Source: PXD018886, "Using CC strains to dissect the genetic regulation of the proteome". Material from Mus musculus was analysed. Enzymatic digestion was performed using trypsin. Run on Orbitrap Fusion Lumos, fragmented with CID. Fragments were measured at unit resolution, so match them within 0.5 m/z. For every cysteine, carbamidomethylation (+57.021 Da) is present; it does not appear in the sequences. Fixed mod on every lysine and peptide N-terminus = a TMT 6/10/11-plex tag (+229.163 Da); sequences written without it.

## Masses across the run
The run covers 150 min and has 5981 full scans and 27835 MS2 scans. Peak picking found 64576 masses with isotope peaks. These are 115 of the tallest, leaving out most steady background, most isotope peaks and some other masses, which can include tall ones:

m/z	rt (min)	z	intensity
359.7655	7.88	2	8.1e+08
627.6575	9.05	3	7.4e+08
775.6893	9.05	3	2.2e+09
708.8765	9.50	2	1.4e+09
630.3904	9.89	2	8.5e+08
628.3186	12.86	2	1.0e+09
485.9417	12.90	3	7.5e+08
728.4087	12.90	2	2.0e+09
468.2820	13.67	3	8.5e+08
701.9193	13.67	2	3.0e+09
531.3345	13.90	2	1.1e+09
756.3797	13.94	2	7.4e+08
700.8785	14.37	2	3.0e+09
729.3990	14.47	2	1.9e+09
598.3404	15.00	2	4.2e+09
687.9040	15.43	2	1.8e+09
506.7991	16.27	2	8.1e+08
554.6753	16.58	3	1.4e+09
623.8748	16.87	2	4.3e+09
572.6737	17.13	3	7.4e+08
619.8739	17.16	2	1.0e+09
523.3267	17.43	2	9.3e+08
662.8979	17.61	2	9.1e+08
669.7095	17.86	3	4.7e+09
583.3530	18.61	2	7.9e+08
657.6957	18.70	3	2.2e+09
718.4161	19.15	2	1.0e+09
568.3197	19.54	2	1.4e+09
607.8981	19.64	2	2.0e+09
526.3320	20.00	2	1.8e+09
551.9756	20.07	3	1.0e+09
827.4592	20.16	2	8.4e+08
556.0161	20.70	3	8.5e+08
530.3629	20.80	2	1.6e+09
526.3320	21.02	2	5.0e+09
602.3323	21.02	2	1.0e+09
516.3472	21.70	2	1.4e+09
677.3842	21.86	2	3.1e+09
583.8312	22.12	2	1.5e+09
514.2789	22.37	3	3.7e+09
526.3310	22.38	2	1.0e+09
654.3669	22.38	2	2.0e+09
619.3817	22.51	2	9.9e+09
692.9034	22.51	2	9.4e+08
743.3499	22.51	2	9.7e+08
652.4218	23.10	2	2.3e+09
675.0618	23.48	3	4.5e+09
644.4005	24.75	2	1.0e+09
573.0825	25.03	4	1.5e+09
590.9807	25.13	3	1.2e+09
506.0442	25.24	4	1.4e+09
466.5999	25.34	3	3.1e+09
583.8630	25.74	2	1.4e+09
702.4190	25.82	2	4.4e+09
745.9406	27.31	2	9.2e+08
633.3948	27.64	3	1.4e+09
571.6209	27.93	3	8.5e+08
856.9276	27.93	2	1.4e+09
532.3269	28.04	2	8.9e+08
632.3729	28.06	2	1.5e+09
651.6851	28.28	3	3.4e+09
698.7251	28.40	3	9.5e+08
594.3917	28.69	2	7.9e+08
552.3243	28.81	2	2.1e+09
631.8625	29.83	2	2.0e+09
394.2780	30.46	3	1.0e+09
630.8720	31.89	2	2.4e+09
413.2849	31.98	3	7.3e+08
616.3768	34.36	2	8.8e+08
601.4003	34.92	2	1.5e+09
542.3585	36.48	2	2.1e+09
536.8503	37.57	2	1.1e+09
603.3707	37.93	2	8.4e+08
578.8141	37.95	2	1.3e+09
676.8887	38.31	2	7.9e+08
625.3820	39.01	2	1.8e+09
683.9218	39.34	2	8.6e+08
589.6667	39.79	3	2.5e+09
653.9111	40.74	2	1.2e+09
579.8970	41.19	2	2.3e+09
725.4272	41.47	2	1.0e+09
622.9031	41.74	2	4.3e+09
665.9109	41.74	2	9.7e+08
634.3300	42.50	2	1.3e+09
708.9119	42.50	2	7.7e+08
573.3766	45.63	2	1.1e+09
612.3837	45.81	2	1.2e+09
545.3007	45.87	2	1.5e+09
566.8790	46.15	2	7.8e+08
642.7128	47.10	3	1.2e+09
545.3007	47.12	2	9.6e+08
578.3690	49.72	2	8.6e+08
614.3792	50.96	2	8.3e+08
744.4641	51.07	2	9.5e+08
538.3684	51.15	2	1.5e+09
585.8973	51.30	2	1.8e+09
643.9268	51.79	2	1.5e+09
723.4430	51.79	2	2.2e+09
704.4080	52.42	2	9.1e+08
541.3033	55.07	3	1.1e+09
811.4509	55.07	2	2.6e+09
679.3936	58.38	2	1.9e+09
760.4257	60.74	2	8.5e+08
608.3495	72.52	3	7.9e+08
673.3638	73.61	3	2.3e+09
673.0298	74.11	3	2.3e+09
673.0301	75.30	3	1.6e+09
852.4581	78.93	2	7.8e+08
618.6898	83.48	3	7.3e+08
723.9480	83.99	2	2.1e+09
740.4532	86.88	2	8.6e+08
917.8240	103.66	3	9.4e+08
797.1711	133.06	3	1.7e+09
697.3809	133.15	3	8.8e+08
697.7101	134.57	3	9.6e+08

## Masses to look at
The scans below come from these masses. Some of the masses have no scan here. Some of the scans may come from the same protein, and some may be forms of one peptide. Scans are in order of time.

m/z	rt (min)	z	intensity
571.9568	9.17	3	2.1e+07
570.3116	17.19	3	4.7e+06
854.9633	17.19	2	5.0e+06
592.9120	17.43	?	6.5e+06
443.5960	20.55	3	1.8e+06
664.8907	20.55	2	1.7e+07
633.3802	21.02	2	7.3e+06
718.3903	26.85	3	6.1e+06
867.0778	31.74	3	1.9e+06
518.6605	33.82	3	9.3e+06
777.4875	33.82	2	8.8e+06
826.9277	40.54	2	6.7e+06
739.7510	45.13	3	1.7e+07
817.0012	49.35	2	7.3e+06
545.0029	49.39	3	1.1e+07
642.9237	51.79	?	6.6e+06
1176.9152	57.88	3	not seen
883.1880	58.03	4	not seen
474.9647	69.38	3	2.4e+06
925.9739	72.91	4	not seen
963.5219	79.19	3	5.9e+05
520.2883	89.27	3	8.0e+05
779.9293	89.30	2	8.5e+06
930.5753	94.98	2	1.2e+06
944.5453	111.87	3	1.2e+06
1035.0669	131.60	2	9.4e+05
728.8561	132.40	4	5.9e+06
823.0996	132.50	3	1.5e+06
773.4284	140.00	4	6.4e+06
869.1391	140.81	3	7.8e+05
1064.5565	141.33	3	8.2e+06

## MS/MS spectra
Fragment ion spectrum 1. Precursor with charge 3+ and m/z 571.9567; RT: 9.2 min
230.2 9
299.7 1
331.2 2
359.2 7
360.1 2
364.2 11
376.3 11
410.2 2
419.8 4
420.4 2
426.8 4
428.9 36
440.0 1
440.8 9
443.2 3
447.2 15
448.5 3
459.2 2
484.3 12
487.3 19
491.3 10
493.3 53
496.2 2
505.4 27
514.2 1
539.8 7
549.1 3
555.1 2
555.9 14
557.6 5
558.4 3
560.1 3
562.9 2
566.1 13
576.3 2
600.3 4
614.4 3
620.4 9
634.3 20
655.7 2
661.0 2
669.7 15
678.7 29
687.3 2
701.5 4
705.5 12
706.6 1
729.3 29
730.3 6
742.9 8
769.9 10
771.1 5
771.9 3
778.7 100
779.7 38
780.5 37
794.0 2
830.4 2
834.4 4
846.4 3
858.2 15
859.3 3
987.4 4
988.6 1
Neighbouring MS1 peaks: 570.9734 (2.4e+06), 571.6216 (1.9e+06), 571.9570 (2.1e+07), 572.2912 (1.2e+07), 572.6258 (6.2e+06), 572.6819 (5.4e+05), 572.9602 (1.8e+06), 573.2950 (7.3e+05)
Peptide: EQLEEEEEAK plus a sodium ion in place of a proton (+21.982 Da), site not determined [probable]
Protein: Myosin-9 (Myh9, Q8VDD5)
Fragment ions:
376.3 y1+ +K
447.2 y2+ +A
705.5 y4+ +EE
428.9 y5++ +E(na)
493.3 y6++ +E
557.6 y7++ +E
614.4 y8++ +L
678.7 y9++ +Q
487.3 b2+ +EQ
600.3 b3+ +L
729.3 b4+ +E
858.2 b5+ +E
505.4 b6++ +E(na)
634.3 b8++ +EE
419.8 y5-H2O++
484.3 y6-H2O++
331.2 a1+
566.1 parent-H2O+++
706.6 y4+ 13C
730.3 b4+ 13C
859.3 b5+ 13C

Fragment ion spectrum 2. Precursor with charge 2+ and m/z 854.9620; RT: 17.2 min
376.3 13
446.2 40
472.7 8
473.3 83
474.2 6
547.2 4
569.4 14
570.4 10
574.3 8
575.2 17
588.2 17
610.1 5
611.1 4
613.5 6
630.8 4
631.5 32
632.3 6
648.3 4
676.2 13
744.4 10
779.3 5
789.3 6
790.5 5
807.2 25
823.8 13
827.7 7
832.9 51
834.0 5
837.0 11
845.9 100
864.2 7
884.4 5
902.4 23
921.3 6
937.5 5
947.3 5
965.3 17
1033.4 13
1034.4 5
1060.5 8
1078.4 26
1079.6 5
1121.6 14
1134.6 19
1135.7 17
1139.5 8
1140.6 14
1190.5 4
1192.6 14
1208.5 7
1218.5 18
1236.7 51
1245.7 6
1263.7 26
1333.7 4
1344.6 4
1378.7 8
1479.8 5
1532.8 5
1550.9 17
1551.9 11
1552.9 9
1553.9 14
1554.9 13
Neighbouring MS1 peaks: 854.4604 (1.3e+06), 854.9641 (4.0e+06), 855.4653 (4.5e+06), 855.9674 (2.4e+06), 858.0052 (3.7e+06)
Peptide: TDETMGTLGTPK [secure]
Protein: Aftiphilin (Aftph, Q80WT5)
Fragment ions:
376.3 y1+ +K
473.3 y2+ +P
574.3 y3+ +T
631.5 y4+ +G
744.4 y5+ +L
902.4 y7+ +GT
1033.4 y8+ +M
1134.6 y9+ +T
1263.7 y10+ +E
1378.7 y11+ +D
446.2 b2+ +TD
575.2 b3+ +E
676.2 b4+ +T
807.2 b5+ +M
864.2 b6+ +G
965.3 b7+ +T
1078.4 b8+ +L
1236.7 b10+ +GT
1333.7 b11+ +P
884.4 y7-H2O+
1245.7 y10-H2O+
789.3 b5-H2O+
947.3 b7-H2O+
1060.5 b8-H2O+
1218.5 b10-H2O+
547.2 a3+
648.3 a4+
779.3 a5+
937.5 a7+
1208.5 a10+
845.9 parent-H2O++
474.2 y2+ 13C
1034.4 y8+ 13C
1079.6 b8+ 13C
1135.7 y9+ 13C

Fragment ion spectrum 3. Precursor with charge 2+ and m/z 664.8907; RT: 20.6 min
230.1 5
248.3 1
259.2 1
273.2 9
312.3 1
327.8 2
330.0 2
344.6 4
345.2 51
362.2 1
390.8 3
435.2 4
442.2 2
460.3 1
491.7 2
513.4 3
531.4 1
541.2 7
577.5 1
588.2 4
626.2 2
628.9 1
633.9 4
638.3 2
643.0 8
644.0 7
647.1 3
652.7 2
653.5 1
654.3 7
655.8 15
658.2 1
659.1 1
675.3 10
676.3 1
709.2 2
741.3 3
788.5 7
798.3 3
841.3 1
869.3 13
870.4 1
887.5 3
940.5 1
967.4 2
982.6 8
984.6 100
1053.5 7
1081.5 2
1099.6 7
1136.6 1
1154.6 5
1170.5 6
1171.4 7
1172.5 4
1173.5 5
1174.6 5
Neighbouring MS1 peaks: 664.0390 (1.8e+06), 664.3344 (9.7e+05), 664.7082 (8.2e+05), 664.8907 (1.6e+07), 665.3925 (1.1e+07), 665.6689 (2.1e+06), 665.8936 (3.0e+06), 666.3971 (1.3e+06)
Peptide: DPVLSGAIATR [secure]
Protein: Choline/ethanolamine kinase (Chkb, O55229)
Fragment ions:
588.2 y6+
675.3 y7+ +S
788.5 y8+ +L
887.5 y9+ +V
984.6 y10+ +P
345.2 b1+ +D
541.2 b3+ +PV
654.3 b4+ +L
741.3 b5+ +S
798.3 b6+ +G
869.3 b7+ +A
982.6 b8+ +I
1053.5 b9+ +A
1154.6 b10+ +T
967.4 y10-NH3+
655.8 parent-H2O++
676.3 y7+ 13C

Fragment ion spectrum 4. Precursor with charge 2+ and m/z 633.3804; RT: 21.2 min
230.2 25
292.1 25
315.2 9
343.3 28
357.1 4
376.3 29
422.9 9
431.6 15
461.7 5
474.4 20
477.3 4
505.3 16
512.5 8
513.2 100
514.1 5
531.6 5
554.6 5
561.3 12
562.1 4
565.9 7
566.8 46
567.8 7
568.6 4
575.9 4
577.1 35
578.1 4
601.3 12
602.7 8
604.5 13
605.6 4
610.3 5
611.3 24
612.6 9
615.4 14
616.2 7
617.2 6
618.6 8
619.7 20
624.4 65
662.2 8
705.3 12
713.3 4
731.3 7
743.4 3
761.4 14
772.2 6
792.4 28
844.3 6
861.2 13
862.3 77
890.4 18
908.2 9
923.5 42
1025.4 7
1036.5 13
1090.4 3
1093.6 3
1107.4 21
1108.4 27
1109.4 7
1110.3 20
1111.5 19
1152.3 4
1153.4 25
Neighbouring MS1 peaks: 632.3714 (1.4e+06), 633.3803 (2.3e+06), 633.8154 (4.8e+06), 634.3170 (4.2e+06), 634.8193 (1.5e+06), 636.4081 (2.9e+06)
Peptide: LMSTVEK [secure]
Protein: Aftiphilin (Aftph, Q80WT5)
Fragment ions:
376.3 y1+ +K
505.3 y2+ +E
604.5 y3+ +V
792.4 y5+ +ST
923.5 y6+ +M
343.3 b1+ +L
474.4 b2+ +M
561.3 b3+ +S
761.4 b5+ +TV
890.4 b6+ +E
743.4 b5-H2O+
315.2 a1+
624.4 parent-H2O++
562.1 b3+ 13C
605.6 y3+ 13C

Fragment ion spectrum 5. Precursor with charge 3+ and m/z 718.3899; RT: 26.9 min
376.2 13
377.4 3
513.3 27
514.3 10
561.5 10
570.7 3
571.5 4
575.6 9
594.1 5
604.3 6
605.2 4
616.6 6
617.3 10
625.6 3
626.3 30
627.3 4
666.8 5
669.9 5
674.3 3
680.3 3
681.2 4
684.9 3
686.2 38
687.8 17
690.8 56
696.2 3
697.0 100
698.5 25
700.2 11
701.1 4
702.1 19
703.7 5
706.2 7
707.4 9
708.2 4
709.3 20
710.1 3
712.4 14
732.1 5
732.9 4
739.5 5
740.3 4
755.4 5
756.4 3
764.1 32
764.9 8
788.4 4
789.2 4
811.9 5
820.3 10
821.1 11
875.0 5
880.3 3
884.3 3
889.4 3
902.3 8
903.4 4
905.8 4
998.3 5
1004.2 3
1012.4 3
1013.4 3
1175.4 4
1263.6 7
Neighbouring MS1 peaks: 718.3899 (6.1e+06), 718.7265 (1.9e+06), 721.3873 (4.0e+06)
Peptide: LTEYM(ox)EHTYLIHK with an M+1 precursor [secure]
Protein: Oxysterol-binding protein-related protein 1 (Osbpl1a, Q91XL9)
Fragment ions:
376.2 y1+ +K
513.3 y2+ +H
626.3 y3+ +I
739.5 y4+ +L
709.3 y9++
1012.4 b6+
575.6 b7++ +H
707.4 b9++ +TY
764.1 b10++ +L
820.3 b11++ +I
698.5 b9-H2O++
700.2 y9-H2O++ or y9-NH3++
712.4 parent-H2O+++
377.4 y1+ 13C
514.3 y2+ 13C
627.3 y3+ 13C

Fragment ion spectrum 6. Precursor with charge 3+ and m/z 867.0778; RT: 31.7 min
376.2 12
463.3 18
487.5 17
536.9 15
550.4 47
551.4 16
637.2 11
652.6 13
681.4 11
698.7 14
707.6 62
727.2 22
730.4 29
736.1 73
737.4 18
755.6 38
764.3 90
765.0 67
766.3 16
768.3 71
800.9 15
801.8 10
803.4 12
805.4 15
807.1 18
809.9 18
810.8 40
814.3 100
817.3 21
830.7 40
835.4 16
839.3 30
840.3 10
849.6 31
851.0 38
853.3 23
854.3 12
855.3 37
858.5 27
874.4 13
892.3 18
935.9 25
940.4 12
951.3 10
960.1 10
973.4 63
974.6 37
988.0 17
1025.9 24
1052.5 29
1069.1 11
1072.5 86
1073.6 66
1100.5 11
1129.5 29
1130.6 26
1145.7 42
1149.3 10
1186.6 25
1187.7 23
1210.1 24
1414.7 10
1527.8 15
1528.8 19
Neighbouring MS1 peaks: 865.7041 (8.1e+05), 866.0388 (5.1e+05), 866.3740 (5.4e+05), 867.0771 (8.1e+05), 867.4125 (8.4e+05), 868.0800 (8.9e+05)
Peptide: DQAWSGVVGGPTDCSN(deam)GMSSK [probable]
Protein: Cystathionine beta-synthase (Cbs, Q91WT9)
Fragment ions:
376.2 y1+ +K
463.3 y2+ +S
550.4 y3+ +S
681.4 y4+ +M
853.3 y6+ +N(deam)G
940.4 y7+ +S
1100.5 y8+ +C
707.6 y11++ +PTD
736.1 y12++ +G
1527.8 y13+ +G
764.3 y13++
814.3 y14++ +V
892.3 y16++ +GV
935.9 y17++ +S
730.4 b4+
817.3 b5+ +S
874.4 b6+ +G
973.4 b7+ +V
1072.5 b8+ +V
1129.5 b9+ +G
1186.6 b10+ +G
830.7 b14++
960.1 b17++ +SN(deam)G
1025.9 b18++ +M
1069.1 b19++ +S
835.4 y6-H2O+
551.4 y3+ 13C
854.3 y6+ 13C
1073.6 b8+ 13C
1130.6 b9+ 13C
1187.7 b10+ 13C

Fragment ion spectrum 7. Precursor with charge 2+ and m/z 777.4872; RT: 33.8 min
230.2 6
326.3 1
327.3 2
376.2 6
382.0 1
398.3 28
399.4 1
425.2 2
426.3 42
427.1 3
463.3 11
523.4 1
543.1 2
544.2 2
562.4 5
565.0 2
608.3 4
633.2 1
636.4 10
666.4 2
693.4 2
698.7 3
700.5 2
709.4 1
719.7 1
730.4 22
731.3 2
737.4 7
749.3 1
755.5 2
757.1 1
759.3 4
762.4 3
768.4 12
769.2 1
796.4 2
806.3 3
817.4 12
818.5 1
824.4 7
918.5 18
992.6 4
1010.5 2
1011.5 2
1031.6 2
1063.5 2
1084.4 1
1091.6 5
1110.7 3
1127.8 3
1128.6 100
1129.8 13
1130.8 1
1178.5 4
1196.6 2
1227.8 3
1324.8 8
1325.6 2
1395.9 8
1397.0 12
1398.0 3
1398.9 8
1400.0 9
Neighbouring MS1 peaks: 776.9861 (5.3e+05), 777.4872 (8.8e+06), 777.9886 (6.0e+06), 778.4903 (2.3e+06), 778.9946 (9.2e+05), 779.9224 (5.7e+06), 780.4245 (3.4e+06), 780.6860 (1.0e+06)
Peptide: PVPITSPAVSK [secure]
Protein: PDZ and LIM domain protein 5 (Pdlim5, Q8CI51)
Fragment ions:
376.2 y1+ +K
463.3 y2+ +S
562.4 y3+ +V
730.4 y5+ +PA
817.4 y6+ +S
918.5 y7+ +T
1031.6 y8+ +I
1128.6 y9+ +P
565.0 y9++
1227.8 y10+ +V
426.3 b2+ +PV
636.4 b4+ +PI
737.4 b5+ +T
824.4 b6+ +S
992.6 b8+ +PA
1091.6 b9+ +V
1178.5 b10+ +S
1110.7 y9-H2O+
806.3 b6-H2O+
398.3 a2+
608.3 a4+
796.4 a6+
768.4 parent-H2O++
427.1 b2+ 13C
731.3 y5+ 13C
818.5 y6+ 13C
1129.8 y9+ 13C

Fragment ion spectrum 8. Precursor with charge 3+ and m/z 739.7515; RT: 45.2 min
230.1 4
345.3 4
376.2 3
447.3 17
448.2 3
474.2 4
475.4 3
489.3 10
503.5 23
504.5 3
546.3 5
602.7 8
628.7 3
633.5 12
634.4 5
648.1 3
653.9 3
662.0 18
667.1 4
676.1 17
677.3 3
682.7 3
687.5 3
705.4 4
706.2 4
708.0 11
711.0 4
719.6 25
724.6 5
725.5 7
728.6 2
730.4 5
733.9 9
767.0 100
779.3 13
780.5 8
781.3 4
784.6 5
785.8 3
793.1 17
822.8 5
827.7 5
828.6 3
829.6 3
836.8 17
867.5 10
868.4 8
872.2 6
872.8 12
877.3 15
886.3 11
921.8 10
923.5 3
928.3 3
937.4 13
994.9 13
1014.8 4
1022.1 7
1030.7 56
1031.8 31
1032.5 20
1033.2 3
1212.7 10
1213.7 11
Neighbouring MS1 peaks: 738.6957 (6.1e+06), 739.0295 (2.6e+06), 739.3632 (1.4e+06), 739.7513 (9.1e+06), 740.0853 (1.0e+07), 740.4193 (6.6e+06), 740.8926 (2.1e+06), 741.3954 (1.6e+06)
Peptide: DESSKPTFSFSVAK [secure]
Protein: Nuclear pore complex protein Nup153 (Nup153, E9Q3G8)
Fragment ions:
376.2 y1+ +K
447.3 y2+ +A
546.3 y3+ +V
633.5 y4+ +S
867.5 y6+ +SF
1014.8 y7+ +F
1212.7 y9+ +PT
872.8 y12++ +SSK
937.4 y13++ +E
345.3 b1+ +D
474.2 b2+ +E
648.1 b4+ +SS
503.5 b5++ +K
602.7 b7++ +PT
676.1 b8++ +F
719.6 b9++ +S
793.1 b10++ +F
836.8 b11++ +S
886.3 b12++ +V
921.8 b13++ +A
877.3 b12-H2O++ or b12-NH3++
733.9 parent-H2O+++
448.2 y2+ 13C
634.4 y4+ 13C

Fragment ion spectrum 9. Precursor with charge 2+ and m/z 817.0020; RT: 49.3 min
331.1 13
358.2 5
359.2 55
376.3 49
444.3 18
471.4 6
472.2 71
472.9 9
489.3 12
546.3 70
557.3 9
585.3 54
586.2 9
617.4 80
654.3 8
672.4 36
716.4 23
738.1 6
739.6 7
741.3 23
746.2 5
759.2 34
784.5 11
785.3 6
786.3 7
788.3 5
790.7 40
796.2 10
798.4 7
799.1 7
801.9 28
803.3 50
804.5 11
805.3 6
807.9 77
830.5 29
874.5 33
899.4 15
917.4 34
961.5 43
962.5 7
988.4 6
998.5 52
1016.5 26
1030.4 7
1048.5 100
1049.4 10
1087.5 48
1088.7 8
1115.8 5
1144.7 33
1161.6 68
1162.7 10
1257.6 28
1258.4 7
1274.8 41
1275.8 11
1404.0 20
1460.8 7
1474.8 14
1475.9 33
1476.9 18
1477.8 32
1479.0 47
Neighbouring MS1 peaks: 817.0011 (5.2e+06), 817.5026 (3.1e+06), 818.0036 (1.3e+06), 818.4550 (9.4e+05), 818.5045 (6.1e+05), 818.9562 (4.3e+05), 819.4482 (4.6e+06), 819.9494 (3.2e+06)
Peptide: EIISSASVAGLK [secure]
Protein: Cullin-associated NEDD8-dissociated protein 1 (Cand1, Q6ZQ38)
Fragment ions:
376.3 y1+ +K
489.3 y2+ +L
546.3 y3+ +G
617.4 y4+ +A
716.4 y5+ +V
803.3 y6+ +S
874.5 y7+ +A
961.5 y8+ +S
1048.5 y9+ +S
1161.6 y10+ +I
1274.8 y11+ +I
359.2 b1+ +E
472.2 b2+ +I
585.3 b3+ +I
672.4 b4+ +S
830.5 b6+ +SA
917.4 b7+ +S
1016.5 b8+ +V
1087.5 b9+ +A
1144.7 b10+ +G
1257.6 b11+ +L
358.2 y1-H2O+
471.4 y2-H2O+
786.3 y6-NH3+
654.3 b4-H2O+
741.3 b5-H2O+
899.4 b7-H2O+
998.5 b8-H2O+
331.1 a1+
444.3 a2+
557.3 a3+
988.4 a8+
807.9 parent-H2O++
586.2 b3+ 13C
804.5 y6+ 13C
962.5 y8+ 13C
1049.4 y9+ 13C
1162.7 y10+ 13C
1258.4 b11+ 13C
1275.8 y11+ 13C

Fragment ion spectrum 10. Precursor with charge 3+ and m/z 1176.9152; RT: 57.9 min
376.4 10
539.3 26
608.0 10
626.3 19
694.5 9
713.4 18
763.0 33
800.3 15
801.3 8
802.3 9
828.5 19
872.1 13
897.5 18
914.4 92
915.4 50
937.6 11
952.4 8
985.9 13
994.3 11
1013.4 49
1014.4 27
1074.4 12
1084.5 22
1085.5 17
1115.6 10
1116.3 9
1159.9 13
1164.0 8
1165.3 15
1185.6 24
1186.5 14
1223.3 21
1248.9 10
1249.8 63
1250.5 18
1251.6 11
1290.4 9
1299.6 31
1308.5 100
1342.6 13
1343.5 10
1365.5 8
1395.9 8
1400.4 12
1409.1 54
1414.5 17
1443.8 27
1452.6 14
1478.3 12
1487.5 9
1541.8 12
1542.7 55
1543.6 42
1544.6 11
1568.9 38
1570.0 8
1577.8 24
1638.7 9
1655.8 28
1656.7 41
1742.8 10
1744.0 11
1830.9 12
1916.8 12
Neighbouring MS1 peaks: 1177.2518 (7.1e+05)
Peptide: TEFSGSNSSSETVLSSSAQDITAVNSSSYK [secure]
Protein: Nuclear pore complex protein Nup153 (Nup153, E9Q3G8)
Fragment ions:
539.3 y2+ +YK
626.3 y3+ +S
713.4 y4+ +S
800.3 y5+ +S
914.4 y6+ +N
1013.4 y7+ +V
1084.5 y8+ +A
1185.6 y9+ +T
1541.8 y12+ +QDI
937.6 y16++
694.5 b4+
952.4 b7+ +GSN
1342.6 b11+
1542.7 b13+ +TV
1655.8 b14+ +L
828.5 b14++
1742.8 b15+ +S
872.1 b15++
1916.8 b17+ +SS
1116.3 b20++ +AQD
1223.3 b22++ +IT
1308.5 b24++ +AV
1365.5 b25++ +N
1409.1 b26++ +S
897.5 y6-NH3+
1638.7 b14-NH3+
1249.8 b23-H2O++
376.4 y1+ or b5++
994.3 y17++ or b18++
1452.6 b27++ or y27-H2O++
801.3 y5+ 13C
1014.4 y7+ 13C
1085.5 y8+ 13C
1186.5 y9+ 13C
1343.5 b11+ 13C
1543.6 b13+ 13C

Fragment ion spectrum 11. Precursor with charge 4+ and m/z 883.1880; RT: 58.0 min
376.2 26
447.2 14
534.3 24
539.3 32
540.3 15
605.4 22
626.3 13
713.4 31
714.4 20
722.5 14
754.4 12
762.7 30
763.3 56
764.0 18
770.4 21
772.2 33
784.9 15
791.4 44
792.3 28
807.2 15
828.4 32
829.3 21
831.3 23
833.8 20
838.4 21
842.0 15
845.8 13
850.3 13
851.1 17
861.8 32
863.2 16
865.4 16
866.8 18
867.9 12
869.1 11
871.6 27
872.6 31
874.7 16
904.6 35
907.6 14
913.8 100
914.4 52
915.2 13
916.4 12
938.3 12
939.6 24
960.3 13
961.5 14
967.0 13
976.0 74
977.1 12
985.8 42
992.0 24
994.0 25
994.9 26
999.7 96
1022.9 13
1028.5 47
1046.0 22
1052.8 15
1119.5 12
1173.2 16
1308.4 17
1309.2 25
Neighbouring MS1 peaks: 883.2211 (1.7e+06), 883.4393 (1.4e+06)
Peptide: TEFSGSNSSSETVLSSSAQDITAVNSSSYK with an M+1 precursor [probable]
Protein: Nuclear pore complex protein Nup153 (Nup153, E9Q3G8)
Fragment ions:
376.2 y1+ +K
539.3 y2+ +Y
626.3 y3+ +S
713.4 y4+ +S
914.4 y6+ +NS
994.0 y17++
838.4 b6+
1308.4 b24++
540.3 y2+ 13C

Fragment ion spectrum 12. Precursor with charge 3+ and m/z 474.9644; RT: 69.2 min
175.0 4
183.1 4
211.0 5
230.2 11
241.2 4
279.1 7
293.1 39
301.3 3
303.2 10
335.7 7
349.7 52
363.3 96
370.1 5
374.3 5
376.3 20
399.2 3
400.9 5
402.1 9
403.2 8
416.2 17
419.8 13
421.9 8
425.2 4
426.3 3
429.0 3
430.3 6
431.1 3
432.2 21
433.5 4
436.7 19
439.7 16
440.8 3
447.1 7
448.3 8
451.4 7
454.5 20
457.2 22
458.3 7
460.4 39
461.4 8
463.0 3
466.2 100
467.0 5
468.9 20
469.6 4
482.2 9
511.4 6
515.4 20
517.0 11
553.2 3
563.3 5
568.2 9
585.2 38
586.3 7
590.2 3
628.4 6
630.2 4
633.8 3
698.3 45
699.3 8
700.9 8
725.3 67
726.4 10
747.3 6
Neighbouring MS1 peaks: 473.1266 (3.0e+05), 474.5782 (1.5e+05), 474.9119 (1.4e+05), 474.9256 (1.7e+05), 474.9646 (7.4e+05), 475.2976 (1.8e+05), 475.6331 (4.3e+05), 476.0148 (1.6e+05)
Peptide: FAHLPLLLNR [secure]
Protein: Nondiscriminating glutamyl-tRNA synthetase EARS2, mitochondrial (Ears2, Q9CXJ1)
Fragment ions:
175.0 y1+ +R
402.1 y3+ +LN
628.4 y5+ +LL
725.3 y6+ +P
363.3 y6++
419.8 y7++ +L
448.3 b2+ +FA
585.2 b3+ +H
293.1 b3++
698.3 b4+ +L
511.4 b7++ +PLL
349.7 b4++ or y9+++
515.4 y4+ or y9-NH3++
568.2 b8++ or b3-NH3+
468.9 parent-H2O+++
586.3 b3+ 13C
699.3 b4+ 13C
726.4 y6+ 13C

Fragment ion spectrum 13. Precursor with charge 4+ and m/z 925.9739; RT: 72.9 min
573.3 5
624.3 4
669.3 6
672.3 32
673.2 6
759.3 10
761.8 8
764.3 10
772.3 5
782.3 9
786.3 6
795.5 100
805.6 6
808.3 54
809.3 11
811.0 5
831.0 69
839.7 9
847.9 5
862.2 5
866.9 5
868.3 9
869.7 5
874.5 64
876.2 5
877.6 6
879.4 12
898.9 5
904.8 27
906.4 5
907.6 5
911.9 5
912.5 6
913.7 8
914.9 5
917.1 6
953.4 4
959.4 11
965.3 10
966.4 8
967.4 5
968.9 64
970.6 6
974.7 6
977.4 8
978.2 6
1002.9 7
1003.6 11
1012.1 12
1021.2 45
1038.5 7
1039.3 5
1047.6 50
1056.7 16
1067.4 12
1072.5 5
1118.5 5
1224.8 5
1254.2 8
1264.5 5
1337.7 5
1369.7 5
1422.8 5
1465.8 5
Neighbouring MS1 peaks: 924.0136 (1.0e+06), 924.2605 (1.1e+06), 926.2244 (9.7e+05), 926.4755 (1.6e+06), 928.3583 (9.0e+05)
Peptide: DEVVSPLPSALQGSSGSLSAPPAASVTSAPSTSSSSR [probable]
Protein: 7SK snRNA methylphosphate capping enzyme (Mepce, Q8K3A9)
Fragment ions:
624.3 y6+
808.3 y8+ +PS
879.4 y9+ +A
1067.4 y11+ +TS
795.5 y17++
831.0 y18++ +A
874.5 y19++ +S
1002.9 y22++ +GSL
1118.5 y25++ +GSS
573.3 b3+ +DEV
672.3 b4+ +V
759.3 b5+ +S
1337.7 b11+
1465.8 b12+ +Q
761.8 b13++ +G
1021.2 b19++
1056.7 b20++ +A
1012.1 b19-H2O++
1047.6 b20-H2O++
673.2 b4+ 13C
809.3 y8+ 13C

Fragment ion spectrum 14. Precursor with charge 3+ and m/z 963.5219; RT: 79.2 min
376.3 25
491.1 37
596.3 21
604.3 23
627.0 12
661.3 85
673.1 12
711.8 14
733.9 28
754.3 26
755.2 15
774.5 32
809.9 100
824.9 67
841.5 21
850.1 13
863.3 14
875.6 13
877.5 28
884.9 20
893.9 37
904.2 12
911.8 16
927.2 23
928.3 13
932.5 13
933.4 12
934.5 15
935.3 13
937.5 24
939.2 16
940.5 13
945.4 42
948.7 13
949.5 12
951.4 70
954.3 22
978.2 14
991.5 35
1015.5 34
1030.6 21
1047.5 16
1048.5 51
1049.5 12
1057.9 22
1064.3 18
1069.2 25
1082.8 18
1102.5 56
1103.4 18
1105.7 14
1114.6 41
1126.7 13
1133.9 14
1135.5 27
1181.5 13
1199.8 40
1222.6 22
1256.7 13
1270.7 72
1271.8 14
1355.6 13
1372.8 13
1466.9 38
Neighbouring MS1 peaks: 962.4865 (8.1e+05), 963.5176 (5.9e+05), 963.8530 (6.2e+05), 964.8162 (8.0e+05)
Peptide: PGLVSASSSSPAPVSLSSGGCLGLDK [secure]
Protein: Nuclear pore complex protein Nup153 (Nup153, E9Q3G8)
Fragment ions:
376.3 y1+ +K
491.1 y2+ +D
604.3 y3+ +L
661.3 y4+ +G
774.5 y5+ +L
934.5 y6+ +C
991.5 y7+ +G
1048.5 y8+ +G
1135.5 y9+ +S
1222.6 y10+ +S
711.8 y12++ +SL
809.9 y14++ +PV
893.9 y16++ +PA
937.5 y17++ +S
596.3 b4+
754.3 b6+ +SA
841.5 b7+ +S
1015.5 b9+ +SS
1102.5 b10+ +S
1270.7 b12+ +PA
1466.9 b14+ +PV
733.9 b14++
877.5 b17++ +SLS
978.2 b20++ +SGG
1057.9 b21++ +C
1114.6 b22++ +L
1199.8 b24++ +GL
1030.6 y8-H2O+
824.9 b16-H2O++
940.5 b19-H2O++
1105.7 b22-H2O++
755.2 b6+ 13C
1049.5 y8+ 13C
1103.4 b10+ 13C
1271.8 b12+ 13C

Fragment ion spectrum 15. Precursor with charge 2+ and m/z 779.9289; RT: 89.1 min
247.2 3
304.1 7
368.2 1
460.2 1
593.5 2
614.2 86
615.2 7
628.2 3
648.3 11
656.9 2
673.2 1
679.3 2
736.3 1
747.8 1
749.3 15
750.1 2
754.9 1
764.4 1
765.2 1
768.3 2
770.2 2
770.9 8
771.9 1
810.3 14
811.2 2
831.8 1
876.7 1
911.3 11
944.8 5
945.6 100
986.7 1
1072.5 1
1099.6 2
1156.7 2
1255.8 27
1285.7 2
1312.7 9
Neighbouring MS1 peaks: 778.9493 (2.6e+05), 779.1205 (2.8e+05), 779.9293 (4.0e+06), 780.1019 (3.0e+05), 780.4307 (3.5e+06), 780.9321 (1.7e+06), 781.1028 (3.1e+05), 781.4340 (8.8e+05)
Peptide: ASFITPVPGGVGPM [secure]
Protein: C-1-tetrahydrofolate synthase, cytoplasmic (Mthfd1, Q922D8) (or a close relative)
Fragment ions:
247.2 y2+ +PM
304.1 y3+ +G
460.2 y5+ +GV
614.2 y7+ +PG
810.3 y9+ +PV
911.3 y10+ +T
648.3 b4+
749.3 b5+ +T
945.6 b7+ +PV
1099.6 b9+ +PG
1156.7 b10+ +G
1255.8 b11+ +V
1312.7 b12+ +G
770.9 parent-H2O++
615.2 y7+ 13C
811.2 y9+ 13C

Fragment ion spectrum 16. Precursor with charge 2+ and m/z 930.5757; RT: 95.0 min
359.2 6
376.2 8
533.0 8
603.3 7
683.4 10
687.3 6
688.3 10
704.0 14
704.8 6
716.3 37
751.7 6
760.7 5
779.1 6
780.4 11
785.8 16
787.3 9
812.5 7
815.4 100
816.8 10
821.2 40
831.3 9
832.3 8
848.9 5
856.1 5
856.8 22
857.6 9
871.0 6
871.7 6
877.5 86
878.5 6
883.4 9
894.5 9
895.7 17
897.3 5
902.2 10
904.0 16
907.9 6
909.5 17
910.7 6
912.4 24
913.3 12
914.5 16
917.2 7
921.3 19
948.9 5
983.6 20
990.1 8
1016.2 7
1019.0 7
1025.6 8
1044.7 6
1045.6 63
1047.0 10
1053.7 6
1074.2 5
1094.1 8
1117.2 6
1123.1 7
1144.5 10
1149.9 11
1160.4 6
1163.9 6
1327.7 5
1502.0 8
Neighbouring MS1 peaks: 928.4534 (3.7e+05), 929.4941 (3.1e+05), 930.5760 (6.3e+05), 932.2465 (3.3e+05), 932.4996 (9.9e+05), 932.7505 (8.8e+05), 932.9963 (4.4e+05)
Peptide: EPFLVPAPPPPLK [secure]
Protein: 7SK snRNA methylphosphate capping enzyme (Mepce, Q8K3A9)
Fragment ions:
376.2 y1+ +K
683.4 y4+ +PPL
780.4 y5+ +P
877.5 y6+ +P
1045.6 y8+ +PA
1144.5 y9+ +V
1502.0 y12+ +PFL
603.3 b3+ +EPF
716.3 b4+ +L
815.4 b5+ +V
912.4 b6+ +P
983.6 b7+ +A
894.5 b6-H2O+
688.3 a4+
921.3 parent-H2O++
878.5 y6+ 13C
913.3 b6+ 13C

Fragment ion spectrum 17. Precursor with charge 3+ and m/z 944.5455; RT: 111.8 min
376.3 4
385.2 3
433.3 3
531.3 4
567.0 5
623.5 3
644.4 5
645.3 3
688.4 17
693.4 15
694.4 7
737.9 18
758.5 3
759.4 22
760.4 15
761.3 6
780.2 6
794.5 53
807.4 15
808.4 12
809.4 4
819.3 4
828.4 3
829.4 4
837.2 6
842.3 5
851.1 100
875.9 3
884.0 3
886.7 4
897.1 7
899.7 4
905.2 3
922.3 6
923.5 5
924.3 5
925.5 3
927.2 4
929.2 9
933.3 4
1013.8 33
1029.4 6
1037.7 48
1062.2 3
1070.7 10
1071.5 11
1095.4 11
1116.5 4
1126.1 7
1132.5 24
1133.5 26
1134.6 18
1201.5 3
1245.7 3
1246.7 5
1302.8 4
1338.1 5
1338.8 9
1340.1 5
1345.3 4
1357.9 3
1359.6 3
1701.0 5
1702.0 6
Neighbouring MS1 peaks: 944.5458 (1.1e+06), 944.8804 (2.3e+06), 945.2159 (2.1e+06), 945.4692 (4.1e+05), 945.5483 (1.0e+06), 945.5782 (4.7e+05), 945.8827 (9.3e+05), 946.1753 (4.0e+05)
Peptide: MGLIN(deam)KEEVLLPLDNPYGK [favoured] / MGLINKEEVLLPLDN(deam)PYGK [outside chance]
Protein: Uricase (Uox, P25688)
Fragment ions (best match):
376.3 y1+ +K
433.3 y2+ +G
693.4 y4+ +PY
807.4 y5+ +N
922.3 y6+ +D
1132.5 y8+ +PL
567.0 y8++
531.3 b3+ +MGL
644.4 b4+ +I
759.4 b5+ +N(deam)
1116.5 b6+ +K
688.4 b8++ +EE
737.9 b9++ +V
694.4 y4+ 13C

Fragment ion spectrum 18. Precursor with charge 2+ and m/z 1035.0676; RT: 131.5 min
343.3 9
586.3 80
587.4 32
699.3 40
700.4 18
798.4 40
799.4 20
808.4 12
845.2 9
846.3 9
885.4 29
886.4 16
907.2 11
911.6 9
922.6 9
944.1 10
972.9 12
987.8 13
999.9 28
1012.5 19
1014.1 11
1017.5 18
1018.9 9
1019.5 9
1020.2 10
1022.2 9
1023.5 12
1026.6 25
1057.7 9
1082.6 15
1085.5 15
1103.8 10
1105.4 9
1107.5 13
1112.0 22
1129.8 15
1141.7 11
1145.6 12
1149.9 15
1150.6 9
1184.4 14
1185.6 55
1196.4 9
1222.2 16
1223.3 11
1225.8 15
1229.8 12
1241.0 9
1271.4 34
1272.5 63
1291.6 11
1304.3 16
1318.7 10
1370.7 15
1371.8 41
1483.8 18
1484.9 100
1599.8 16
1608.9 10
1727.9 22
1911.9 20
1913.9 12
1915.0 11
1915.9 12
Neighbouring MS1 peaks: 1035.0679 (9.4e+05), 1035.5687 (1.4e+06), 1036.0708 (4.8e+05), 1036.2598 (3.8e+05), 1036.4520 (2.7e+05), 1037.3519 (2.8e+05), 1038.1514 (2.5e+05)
Peptide: LQDLVSPVYSYLWTR [favoured]
Protein: Nondiscriminating glutamyl-tRNA synthetase EARS2, mitochondrial (Ears2, Q9CXJ1), if the peptide is right
Fragment ions:
1184.4 y9+
1271.4 y10+ +S
1370.7 y11+ +V
1483.8 y12+ +L
343.3 b1+ +L
586.3 b3+ +QD
699.3 b4+ +L
798.4 b5+ +V
885.4 b6+ +S
808.4 y6-NH3+
587.4 b3+ 13C
700.4 b4+ 13C
799.4 b5+ 13C
886.4 b6+ 13C

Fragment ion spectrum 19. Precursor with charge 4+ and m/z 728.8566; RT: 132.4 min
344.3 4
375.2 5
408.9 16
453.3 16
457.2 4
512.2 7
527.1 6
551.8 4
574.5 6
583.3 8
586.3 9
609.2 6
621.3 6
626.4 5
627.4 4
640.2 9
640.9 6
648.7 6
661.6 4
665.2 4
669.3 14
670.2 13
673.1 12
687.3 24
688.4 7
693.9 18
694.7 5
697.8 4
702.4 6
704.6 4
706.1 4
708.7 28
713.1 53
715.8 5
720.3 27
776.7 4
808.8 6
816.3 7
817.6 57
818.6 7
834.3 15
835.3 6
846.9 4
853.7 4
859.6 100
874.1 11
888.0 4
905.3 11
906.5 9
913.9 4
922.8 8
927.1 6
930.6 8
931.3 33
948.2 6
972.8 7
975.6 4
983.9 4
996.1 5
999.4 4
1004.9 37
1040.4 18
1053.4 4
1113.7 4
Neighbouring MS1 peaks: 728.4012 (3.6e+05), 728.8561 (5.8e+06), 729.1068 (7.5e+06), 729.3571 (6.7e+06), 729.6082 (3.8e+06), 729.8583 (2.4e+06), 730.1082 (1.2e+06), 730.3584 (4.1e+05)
Peptide: NIETFAM(ox)NICEHFLSSFNHVTR [secure]
Protein: Uricase (Uox, P25688)
Fragment ions:
375.2 y3+ +VTR
512.2 y4+ +H
626.4 y5+ +N
673.1 y11++
817.6 y13++ +CE
874.1 y14++ +I
931.3 y15++ +N
1004.9 y16++ +M(ox)
1040.4 y17++ +A
693.9 y17+++
457.2 b2+ +NI
586.3 b3+ +E
687.3 b4+ +T
834.3 b5+ +F
905.3 b6+ +A
453.3 b6++
720.3 b10++
609.2 y5-NH3+
669.3 b4-H2O+
688.4 b4+ 13C
835.3 b5+ 13C

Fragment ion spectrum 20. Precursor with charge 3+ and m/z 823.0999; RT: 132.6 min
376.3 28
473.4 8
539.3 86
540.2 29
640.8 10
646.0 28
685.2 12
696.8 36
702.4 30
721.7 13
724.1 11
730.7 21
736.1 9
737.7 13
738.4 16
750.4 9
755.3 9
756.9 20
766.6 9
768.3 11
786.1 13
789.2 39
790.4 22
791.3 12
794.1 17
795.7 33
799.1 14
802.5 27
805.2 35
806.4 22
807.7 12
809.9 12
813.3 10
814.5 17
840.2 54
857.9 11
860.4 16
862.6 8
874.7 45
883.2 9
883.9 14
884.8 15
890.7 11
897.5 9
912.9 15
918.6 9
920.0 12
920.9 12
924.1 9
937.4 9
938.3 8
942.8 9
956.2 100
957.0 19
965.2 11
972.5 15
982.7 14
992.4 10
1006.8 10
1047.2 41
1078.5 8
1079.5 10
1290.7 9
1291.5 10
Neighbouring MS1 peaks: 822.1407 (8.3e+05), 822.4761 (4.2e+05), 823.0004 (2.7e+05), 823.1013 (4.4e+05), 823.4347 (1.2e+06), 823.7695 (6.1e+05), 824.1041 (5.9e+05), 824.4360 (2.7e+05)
Peptide: LQEAMFELVTSEASYYK [secure]
Protein: Ephexin-1 (Ngef, Q8CHT1)
Fragment ions:
376.3 y1+ +K
539.3 y2+ +Y
702.4 y3+ +Y
860.4 y5+ +AS
802.5 b5+
1078.5 b7+ +FE
1290.7 b9+ +LV
646.0 b9++
696.8 b10++ +T
840.2 b13++ +SEA
965.2 b15++ +SY
795.7 b12-H2O++
874.7 b14-H2O++
956.2 b15-H2O++
540.2 y2+ 13C

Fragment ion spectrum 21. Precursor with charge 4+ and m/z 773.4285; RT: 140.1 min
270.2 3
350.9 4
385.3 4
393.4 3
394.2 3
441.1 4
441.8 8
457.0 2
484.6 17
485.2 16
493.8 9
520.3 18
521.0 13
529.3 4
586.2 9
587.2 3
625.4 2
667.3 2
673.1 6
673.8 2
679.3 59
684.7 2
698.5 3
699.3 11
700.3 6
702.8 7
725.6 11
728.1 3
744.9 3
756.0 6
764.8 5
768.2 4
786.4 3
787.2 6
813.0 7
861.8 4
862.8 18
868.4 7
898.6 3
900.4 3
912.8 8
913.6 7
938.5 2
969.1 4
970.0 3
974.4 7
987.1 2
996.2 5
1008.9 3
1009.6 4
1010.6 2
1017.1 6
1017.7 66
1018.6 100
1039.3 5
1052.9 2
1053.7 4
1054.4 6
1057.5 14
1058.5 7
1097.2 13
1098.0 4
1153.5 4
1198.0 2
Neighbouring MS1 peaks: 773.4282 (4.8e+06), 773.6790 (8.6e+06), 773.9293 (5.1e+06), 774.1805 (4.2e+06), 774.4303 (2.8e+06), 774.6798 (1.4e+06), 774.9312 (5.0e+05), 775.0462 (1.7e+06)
Peptide: VQELSLSAPLTVLPTVTCEDTIAILR with a sodium ion in place of a proton (+21.982 Da) (unlocalised) [uncertain]
Protein: Cystathionine beta-synthase (Cbs, Q91WT9), if the peptide is right
Fragment ions:
756.0 y13++
969.1 y17++
1017.7 y18++ +P
1052.9 y19++ +A
586.2 b3+ +VQE
699.3 b4+ +L
786.4 b5+ +S
493.8 b7++ +LS
1057.5 b8+ +A
587.2 b3+ 13C
700.3 b4+ 13C
1058.5 b8+ 13C

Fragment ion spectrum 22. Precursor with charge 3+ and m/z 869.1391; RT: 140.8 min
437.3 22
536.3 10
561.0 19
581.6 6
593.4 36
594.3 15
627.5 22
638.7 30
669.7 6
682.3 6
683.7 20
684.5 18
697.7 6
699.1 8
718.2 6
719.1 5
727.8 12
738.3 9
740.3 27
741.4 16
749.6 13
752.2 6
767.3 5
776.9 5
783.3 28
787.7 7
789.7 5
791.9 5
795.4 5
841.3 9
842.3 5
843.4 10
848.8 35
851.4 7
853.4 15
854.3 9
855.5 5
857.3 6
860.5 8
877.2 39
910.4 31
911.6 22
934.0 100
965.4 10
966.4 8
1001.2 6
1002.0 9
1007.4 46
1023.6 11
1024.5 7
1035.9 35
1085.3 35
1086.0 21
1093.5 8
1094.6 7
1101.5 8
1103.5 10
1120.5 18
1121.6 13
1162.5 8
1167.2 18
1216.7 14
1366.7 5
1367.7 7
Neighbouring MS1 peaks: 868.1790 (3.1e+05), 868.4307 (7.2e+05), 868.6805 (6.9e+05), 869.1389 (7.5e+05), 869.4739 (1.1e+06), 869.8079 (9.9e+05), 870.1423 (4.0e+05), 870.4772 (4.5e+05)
Peptide: PGSPAQVVQCISELGIFGVYVR [secure]
Protein: Glutathione synthetase (Gss, P51855)
Fragment ions:
437.3 y3+ +YVR
536.3 y4+ +V
593.4 y5+ +G
740.3 y6+ +F
853.4 y7+ +I
910.4 y8+ +G
1023.6 y9+ +L
767.3 b6+
965.4 b8+ +VV
1093.5 b9+ +Q
627.5 b10++ +C
1366.7 b11+ +I
683.7 b11++
727.8 b12++ +S
791.9 b13++ +E
848.8 b14++ +L
877.2 b15++ +G
1007.4 b17++ +IF
1035.9 b18++ +G
1085.3 b19++ +V
594.3 y5+ 13C
741.4 y6+ 13C
854.3 y7+ 13C
966.4 b8+ 13C
1024.5 y9+ 13C
1094.6 b9+ 13C

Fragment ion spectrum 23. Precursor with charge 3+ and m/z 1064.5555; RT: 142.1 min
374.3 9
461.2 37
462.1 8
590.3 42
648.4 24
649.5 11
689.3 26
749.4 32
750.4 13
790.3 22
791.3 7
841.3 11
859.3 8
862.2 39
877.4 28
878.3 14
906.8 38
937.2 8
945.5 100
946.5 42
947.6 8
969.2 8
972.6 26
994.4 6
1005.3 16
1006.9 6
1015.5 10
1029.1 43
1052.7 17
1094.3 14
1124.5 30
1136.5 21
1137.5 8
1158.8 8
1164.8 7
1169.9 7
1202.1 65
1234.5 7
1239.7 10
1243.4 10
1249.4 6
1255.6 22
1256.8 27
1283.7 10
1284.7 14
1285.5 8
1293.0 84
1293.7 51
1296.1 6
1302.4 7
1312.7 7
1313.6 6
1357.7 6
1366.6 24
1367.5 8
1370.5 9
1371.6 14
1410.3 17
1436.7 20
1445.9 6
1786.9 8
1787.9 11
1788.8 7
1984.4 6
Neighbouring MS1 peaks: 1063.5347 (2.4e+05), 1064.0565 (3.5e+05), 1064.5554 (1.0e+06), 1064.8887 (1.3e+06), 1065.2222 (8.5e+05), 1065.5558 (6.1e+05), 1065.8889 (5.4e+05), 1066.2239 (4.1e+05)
Compared with scan 15, the neutral mass is about 1632.80 Da heavier. Recurring here: scan 15's b4+, b5+, b7+, b11+ and b12+.
Peptide: ASFITPVPGGVGPMTVAMLMQSTVESAQR [secure]
Protein: C-1-tetrahydrofolate synthase, cytoplasmic (Mthfd1, Q922D8)
Fragment ions:
374.3 y3+ +AQR
461.2 y4+ +S
590.3 y5+ +E
689.3 y6+ +V
790.3 y7+ +T
877.4 y8+ +S
1136.5 y10+ +MQ
969.2 y18++
1124.5 y22++
648.4 b4+
749.4 b5+ +T
945.5 b7+ +PV
1255.6 b11+
1312.7 b12+ +G
906.8 b17++
1029.1 b19++ +ML
1094.3 b20++ +M
1202.1 b22++ +QS
1366.6 b25++ +TVE
859.3 y8-H2O+
862.2 b16-H2O++
1243.4 b23-H2O++
1293.0 b24-H2O++
1284.7 a12+
462.1 y4+ 13C
649.5 b4+ 13C
750.4 b5+ 13C
791.3 y7+ 13C
878.3 y8+ 13C
946.5 b7+ 13C
1137.5 y10+ 13C
1313.6 b12+ 13C

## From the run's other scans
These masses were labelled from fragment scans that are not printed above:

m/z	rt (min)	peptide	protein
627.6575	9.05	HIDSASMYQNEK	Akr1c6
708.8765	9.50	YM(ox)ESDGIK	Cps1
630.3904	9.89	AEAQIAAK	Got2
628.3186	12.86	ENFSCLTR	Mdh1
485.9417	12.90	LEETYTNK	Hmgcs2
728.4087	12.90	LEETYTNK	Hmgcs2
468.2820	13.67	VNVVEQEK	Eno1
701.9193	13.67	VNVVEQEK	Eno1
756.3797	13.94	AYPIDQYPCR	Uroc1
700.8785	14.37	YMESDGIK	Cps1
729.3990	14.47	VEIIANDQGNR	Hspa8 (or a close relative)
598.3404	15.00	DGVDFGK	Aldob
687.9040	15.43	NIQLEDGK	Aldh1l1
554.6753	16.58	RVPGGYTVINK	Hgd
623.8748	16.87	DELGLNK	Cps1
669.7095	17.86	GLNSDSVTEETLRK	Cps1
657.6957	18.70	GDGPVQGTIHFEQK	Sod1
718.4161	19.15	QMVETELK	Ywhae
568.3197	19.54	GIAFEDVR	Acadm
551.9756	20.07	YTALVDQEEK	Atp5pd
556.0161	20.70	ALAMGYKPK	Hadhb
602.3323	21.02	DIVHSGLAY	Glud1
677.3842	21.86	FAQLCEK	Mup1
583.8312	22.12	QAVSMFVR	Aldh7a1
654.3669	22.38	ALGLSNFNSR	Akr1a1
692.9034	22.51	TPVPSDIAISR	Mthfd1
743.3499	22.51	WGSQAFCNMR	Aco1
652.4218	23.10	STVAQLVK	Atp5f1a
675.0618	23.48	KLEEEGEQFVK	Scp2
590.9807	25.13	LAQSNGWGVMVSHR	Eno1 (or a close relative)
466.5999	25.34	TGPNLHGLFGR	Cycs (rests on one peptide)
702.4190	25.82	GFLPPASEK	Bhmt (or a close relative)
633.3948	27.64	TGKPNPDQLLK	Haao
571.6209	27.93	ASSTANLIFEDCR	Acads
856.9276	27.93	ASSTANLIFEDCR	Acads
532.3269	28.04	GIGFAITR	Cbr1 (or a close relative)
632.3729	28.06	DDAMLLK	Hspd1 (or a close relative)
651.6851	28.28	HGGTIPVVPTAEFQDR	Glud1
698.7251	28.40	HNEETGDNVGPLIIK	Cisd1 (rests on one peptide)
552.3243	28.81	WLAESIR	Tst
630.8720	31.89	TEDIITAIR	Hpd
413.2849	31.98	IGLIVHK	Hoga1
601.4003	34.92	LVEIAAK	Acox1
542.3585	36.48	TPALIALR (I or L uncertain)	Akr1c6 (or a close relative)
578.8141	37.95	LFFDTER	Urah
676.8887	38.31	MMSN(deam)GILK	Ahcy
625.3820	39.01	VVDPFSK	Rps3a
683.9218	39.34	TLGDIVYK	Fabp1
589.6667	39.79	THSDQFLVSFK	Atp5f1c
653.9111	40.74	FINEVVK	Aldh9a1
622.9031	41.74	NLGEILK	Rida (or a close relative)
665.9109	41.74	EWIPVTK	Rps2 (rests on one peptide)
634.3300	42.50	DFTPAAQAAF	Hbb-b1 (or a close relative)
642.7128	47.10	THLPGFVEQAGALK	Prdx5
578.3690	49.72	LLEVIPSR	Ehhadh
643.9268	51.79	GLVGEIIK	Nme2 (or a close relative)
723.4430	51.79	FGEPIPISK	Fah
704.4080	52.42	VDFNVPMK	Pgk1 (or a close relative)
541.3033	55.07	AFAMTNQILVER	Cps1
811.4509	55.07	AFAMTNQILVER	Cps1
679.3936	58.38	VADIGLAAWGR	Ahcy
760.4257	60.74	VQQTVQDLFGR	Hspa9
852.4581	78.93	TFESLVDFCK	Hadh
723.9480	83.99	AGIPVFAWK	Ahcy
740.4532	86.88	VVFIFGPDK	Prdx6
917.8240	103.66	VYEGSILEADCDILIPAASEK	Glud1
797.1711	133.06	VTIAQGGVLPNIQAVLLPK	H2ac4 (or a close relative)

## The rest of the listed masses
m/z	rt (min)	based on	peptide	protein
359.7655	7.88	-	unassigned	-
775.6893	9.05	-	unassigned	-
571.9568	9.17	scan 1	EQLEEEEEAK, carrying a sodium ion in place of a proton (+21.982 Da) at an undetermined site	Myh9
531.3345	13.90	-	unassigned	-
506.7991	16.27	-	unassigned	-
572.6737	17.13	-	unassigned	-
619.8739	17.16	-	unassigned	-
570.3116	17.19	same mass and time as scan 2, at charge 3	TDETMGTLGTPK	Aftph
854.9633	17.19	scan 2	TDETMGTLGTPK	Aftph
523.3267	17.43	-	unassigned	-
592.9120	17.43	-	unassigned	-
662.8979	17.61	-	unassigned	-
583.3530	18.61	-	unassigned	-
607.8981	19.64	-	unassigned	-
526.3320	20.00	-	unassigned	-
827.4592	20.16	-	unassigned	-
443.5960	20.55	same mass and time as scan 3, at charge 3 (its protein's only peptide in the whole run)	DPVLSGAIATR	Chkb (rests on one peptide)
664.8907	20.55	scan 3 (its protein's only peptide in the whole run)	DPVLSGAIATR	Chkb (rests on one peptide)
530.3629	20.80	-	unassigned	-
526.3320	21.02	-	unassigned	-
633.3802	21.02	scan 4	LMSTVEK	Aftph
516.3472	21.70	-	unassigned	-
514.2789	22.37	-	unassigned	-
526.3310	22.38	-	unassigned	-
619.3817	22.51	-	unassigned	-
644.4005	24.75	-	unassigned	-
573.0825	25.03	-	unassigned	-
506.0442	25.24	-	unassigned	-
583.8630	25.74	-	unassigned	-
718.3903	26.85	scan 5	LTEYM(ox)EHTYLIHK with an M+1 precursor	Osbpl1a
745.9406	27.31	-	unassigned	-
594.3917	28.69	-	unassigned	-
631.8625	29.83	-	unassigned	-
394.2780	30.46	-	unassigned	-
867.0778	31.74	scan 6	DQAWSGVVGGPTDCSN(deam)GMSSK	Cbs
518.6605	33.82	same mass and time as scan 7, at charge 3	PVPITSPAVSK	Pdlim5
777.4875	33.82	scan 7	PVPITSPAVSK	Pdlim5
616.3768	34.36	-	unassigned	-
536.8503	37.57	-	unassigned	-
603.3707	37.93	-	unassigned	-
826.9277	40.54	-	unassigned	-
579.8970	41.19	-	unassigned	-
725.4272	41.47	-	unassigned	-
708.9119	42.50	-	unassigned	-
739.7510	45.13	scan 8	DESSKPTFSFSVAK	Nup153
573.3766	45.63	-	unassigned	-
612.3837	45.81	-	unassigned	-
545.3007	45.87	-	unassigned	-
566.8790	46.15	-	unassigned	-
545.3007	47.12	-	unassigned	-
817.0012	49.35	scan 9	EIISSASVAGLK	Cand1
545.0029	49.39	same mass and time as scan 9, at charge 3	EIISSASVAGLK	Cand1
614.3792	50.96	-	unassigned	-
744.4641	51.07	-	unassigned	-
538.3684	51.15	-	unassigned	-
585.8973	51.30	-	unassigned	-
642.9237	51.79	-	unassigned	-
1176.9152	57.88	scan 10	TEFSGSNSSSETVLSSSAQDITAVNSSSYK	Nup153
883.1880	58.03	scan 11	TEFSGSNSSSETVLSSSAQDITAVNSSSYK with an M+1 precursor	Nup153
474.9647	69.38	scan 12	FAHLPLLLNR	Ears2
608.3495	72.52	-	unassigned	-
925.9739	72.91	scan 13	DEVVSPLPSALQGSSGSLSAPPAASVTSAPSTSSSSR	Mepce
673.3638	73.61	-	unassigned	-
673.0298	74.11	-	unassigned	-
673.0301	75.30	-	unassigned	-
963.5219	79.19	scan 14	PGLVSASSSSPAPVSLSSGGCLGLDK	Nup153
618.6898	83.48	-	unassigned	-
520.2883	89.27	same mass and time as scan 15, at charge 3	ASFITPVPGGVGPM	Mthfd1 (or a close relative)
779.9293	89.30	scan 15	ASFITPVPGGVGPM	Mthfd1 (or a close relative)
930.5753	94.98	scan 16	EPFLVPAPPPPLK	Mepce
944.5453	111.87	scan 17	MGLIN(deam)KEEVLLPLDNPYGK (site uncertain)	Uox
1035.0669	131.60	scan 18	LQDLVSPVYSYLWTR (uncertain)	Ears2, if the peptide is right
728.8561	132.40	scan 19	NIETFAM(ox)NICEHFLSSFNHVTR	Uox
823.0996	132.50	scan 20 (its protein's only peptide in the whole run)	LQEAMFELVTSEASYYK	Ngef (rests on one peptide)
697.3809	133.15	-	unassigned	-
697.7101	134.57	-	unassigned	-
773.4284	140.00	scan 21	VQELSLSAPLTVLPTVTCEDTIAILR and a sodium ion in place of a proton (+21.982 Da), position not fixed by the fragments (only a guess)	Cbs, if the peptide is right
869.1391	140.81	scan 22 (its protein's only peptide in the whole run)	PGSPAQVVQCISELGIFGVYVR	Gss (rests on one peptide)
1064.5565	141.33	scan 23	ASFITPVPGGVGPMTVAMLMQSTVESAQR	Mthfd1

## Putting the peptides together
- Scans 2 and 4: 2 peptides of Aftiphilin (Aftph, Q80WT5). These scans cover residues 604-615 and 871-877 of its 931 residues.
- Scans 8, 10, 11 and 14: 3 peptides of Nuclear pore complex protein Nup153 (Nup153, E9Q3G8). These scans cover residues 554-583, 813-838 and 1132-1145 of its 1462 residues.
- Scans 13 and 16: 2 peptides of 7SK snRNA methylphosphate capping enzyme (Mepce, Q8K3A9). These scans cover residues 9-21 and 303-339 of its 666 residues.
- Scans 15 and 23: 2 peptides of C-1-tetrahydrofolate synthase, cytoplasmic (Mthfd1, Q922D8). These scans cover residues 265-293 of its 935 residues. 1 of the peptides could also come from a close relative.
- Scans 17 and 19: 2 peptides of Uricase (Uox, P25688). These scans cover residues 86-107 and 272-290 of its 303 residues.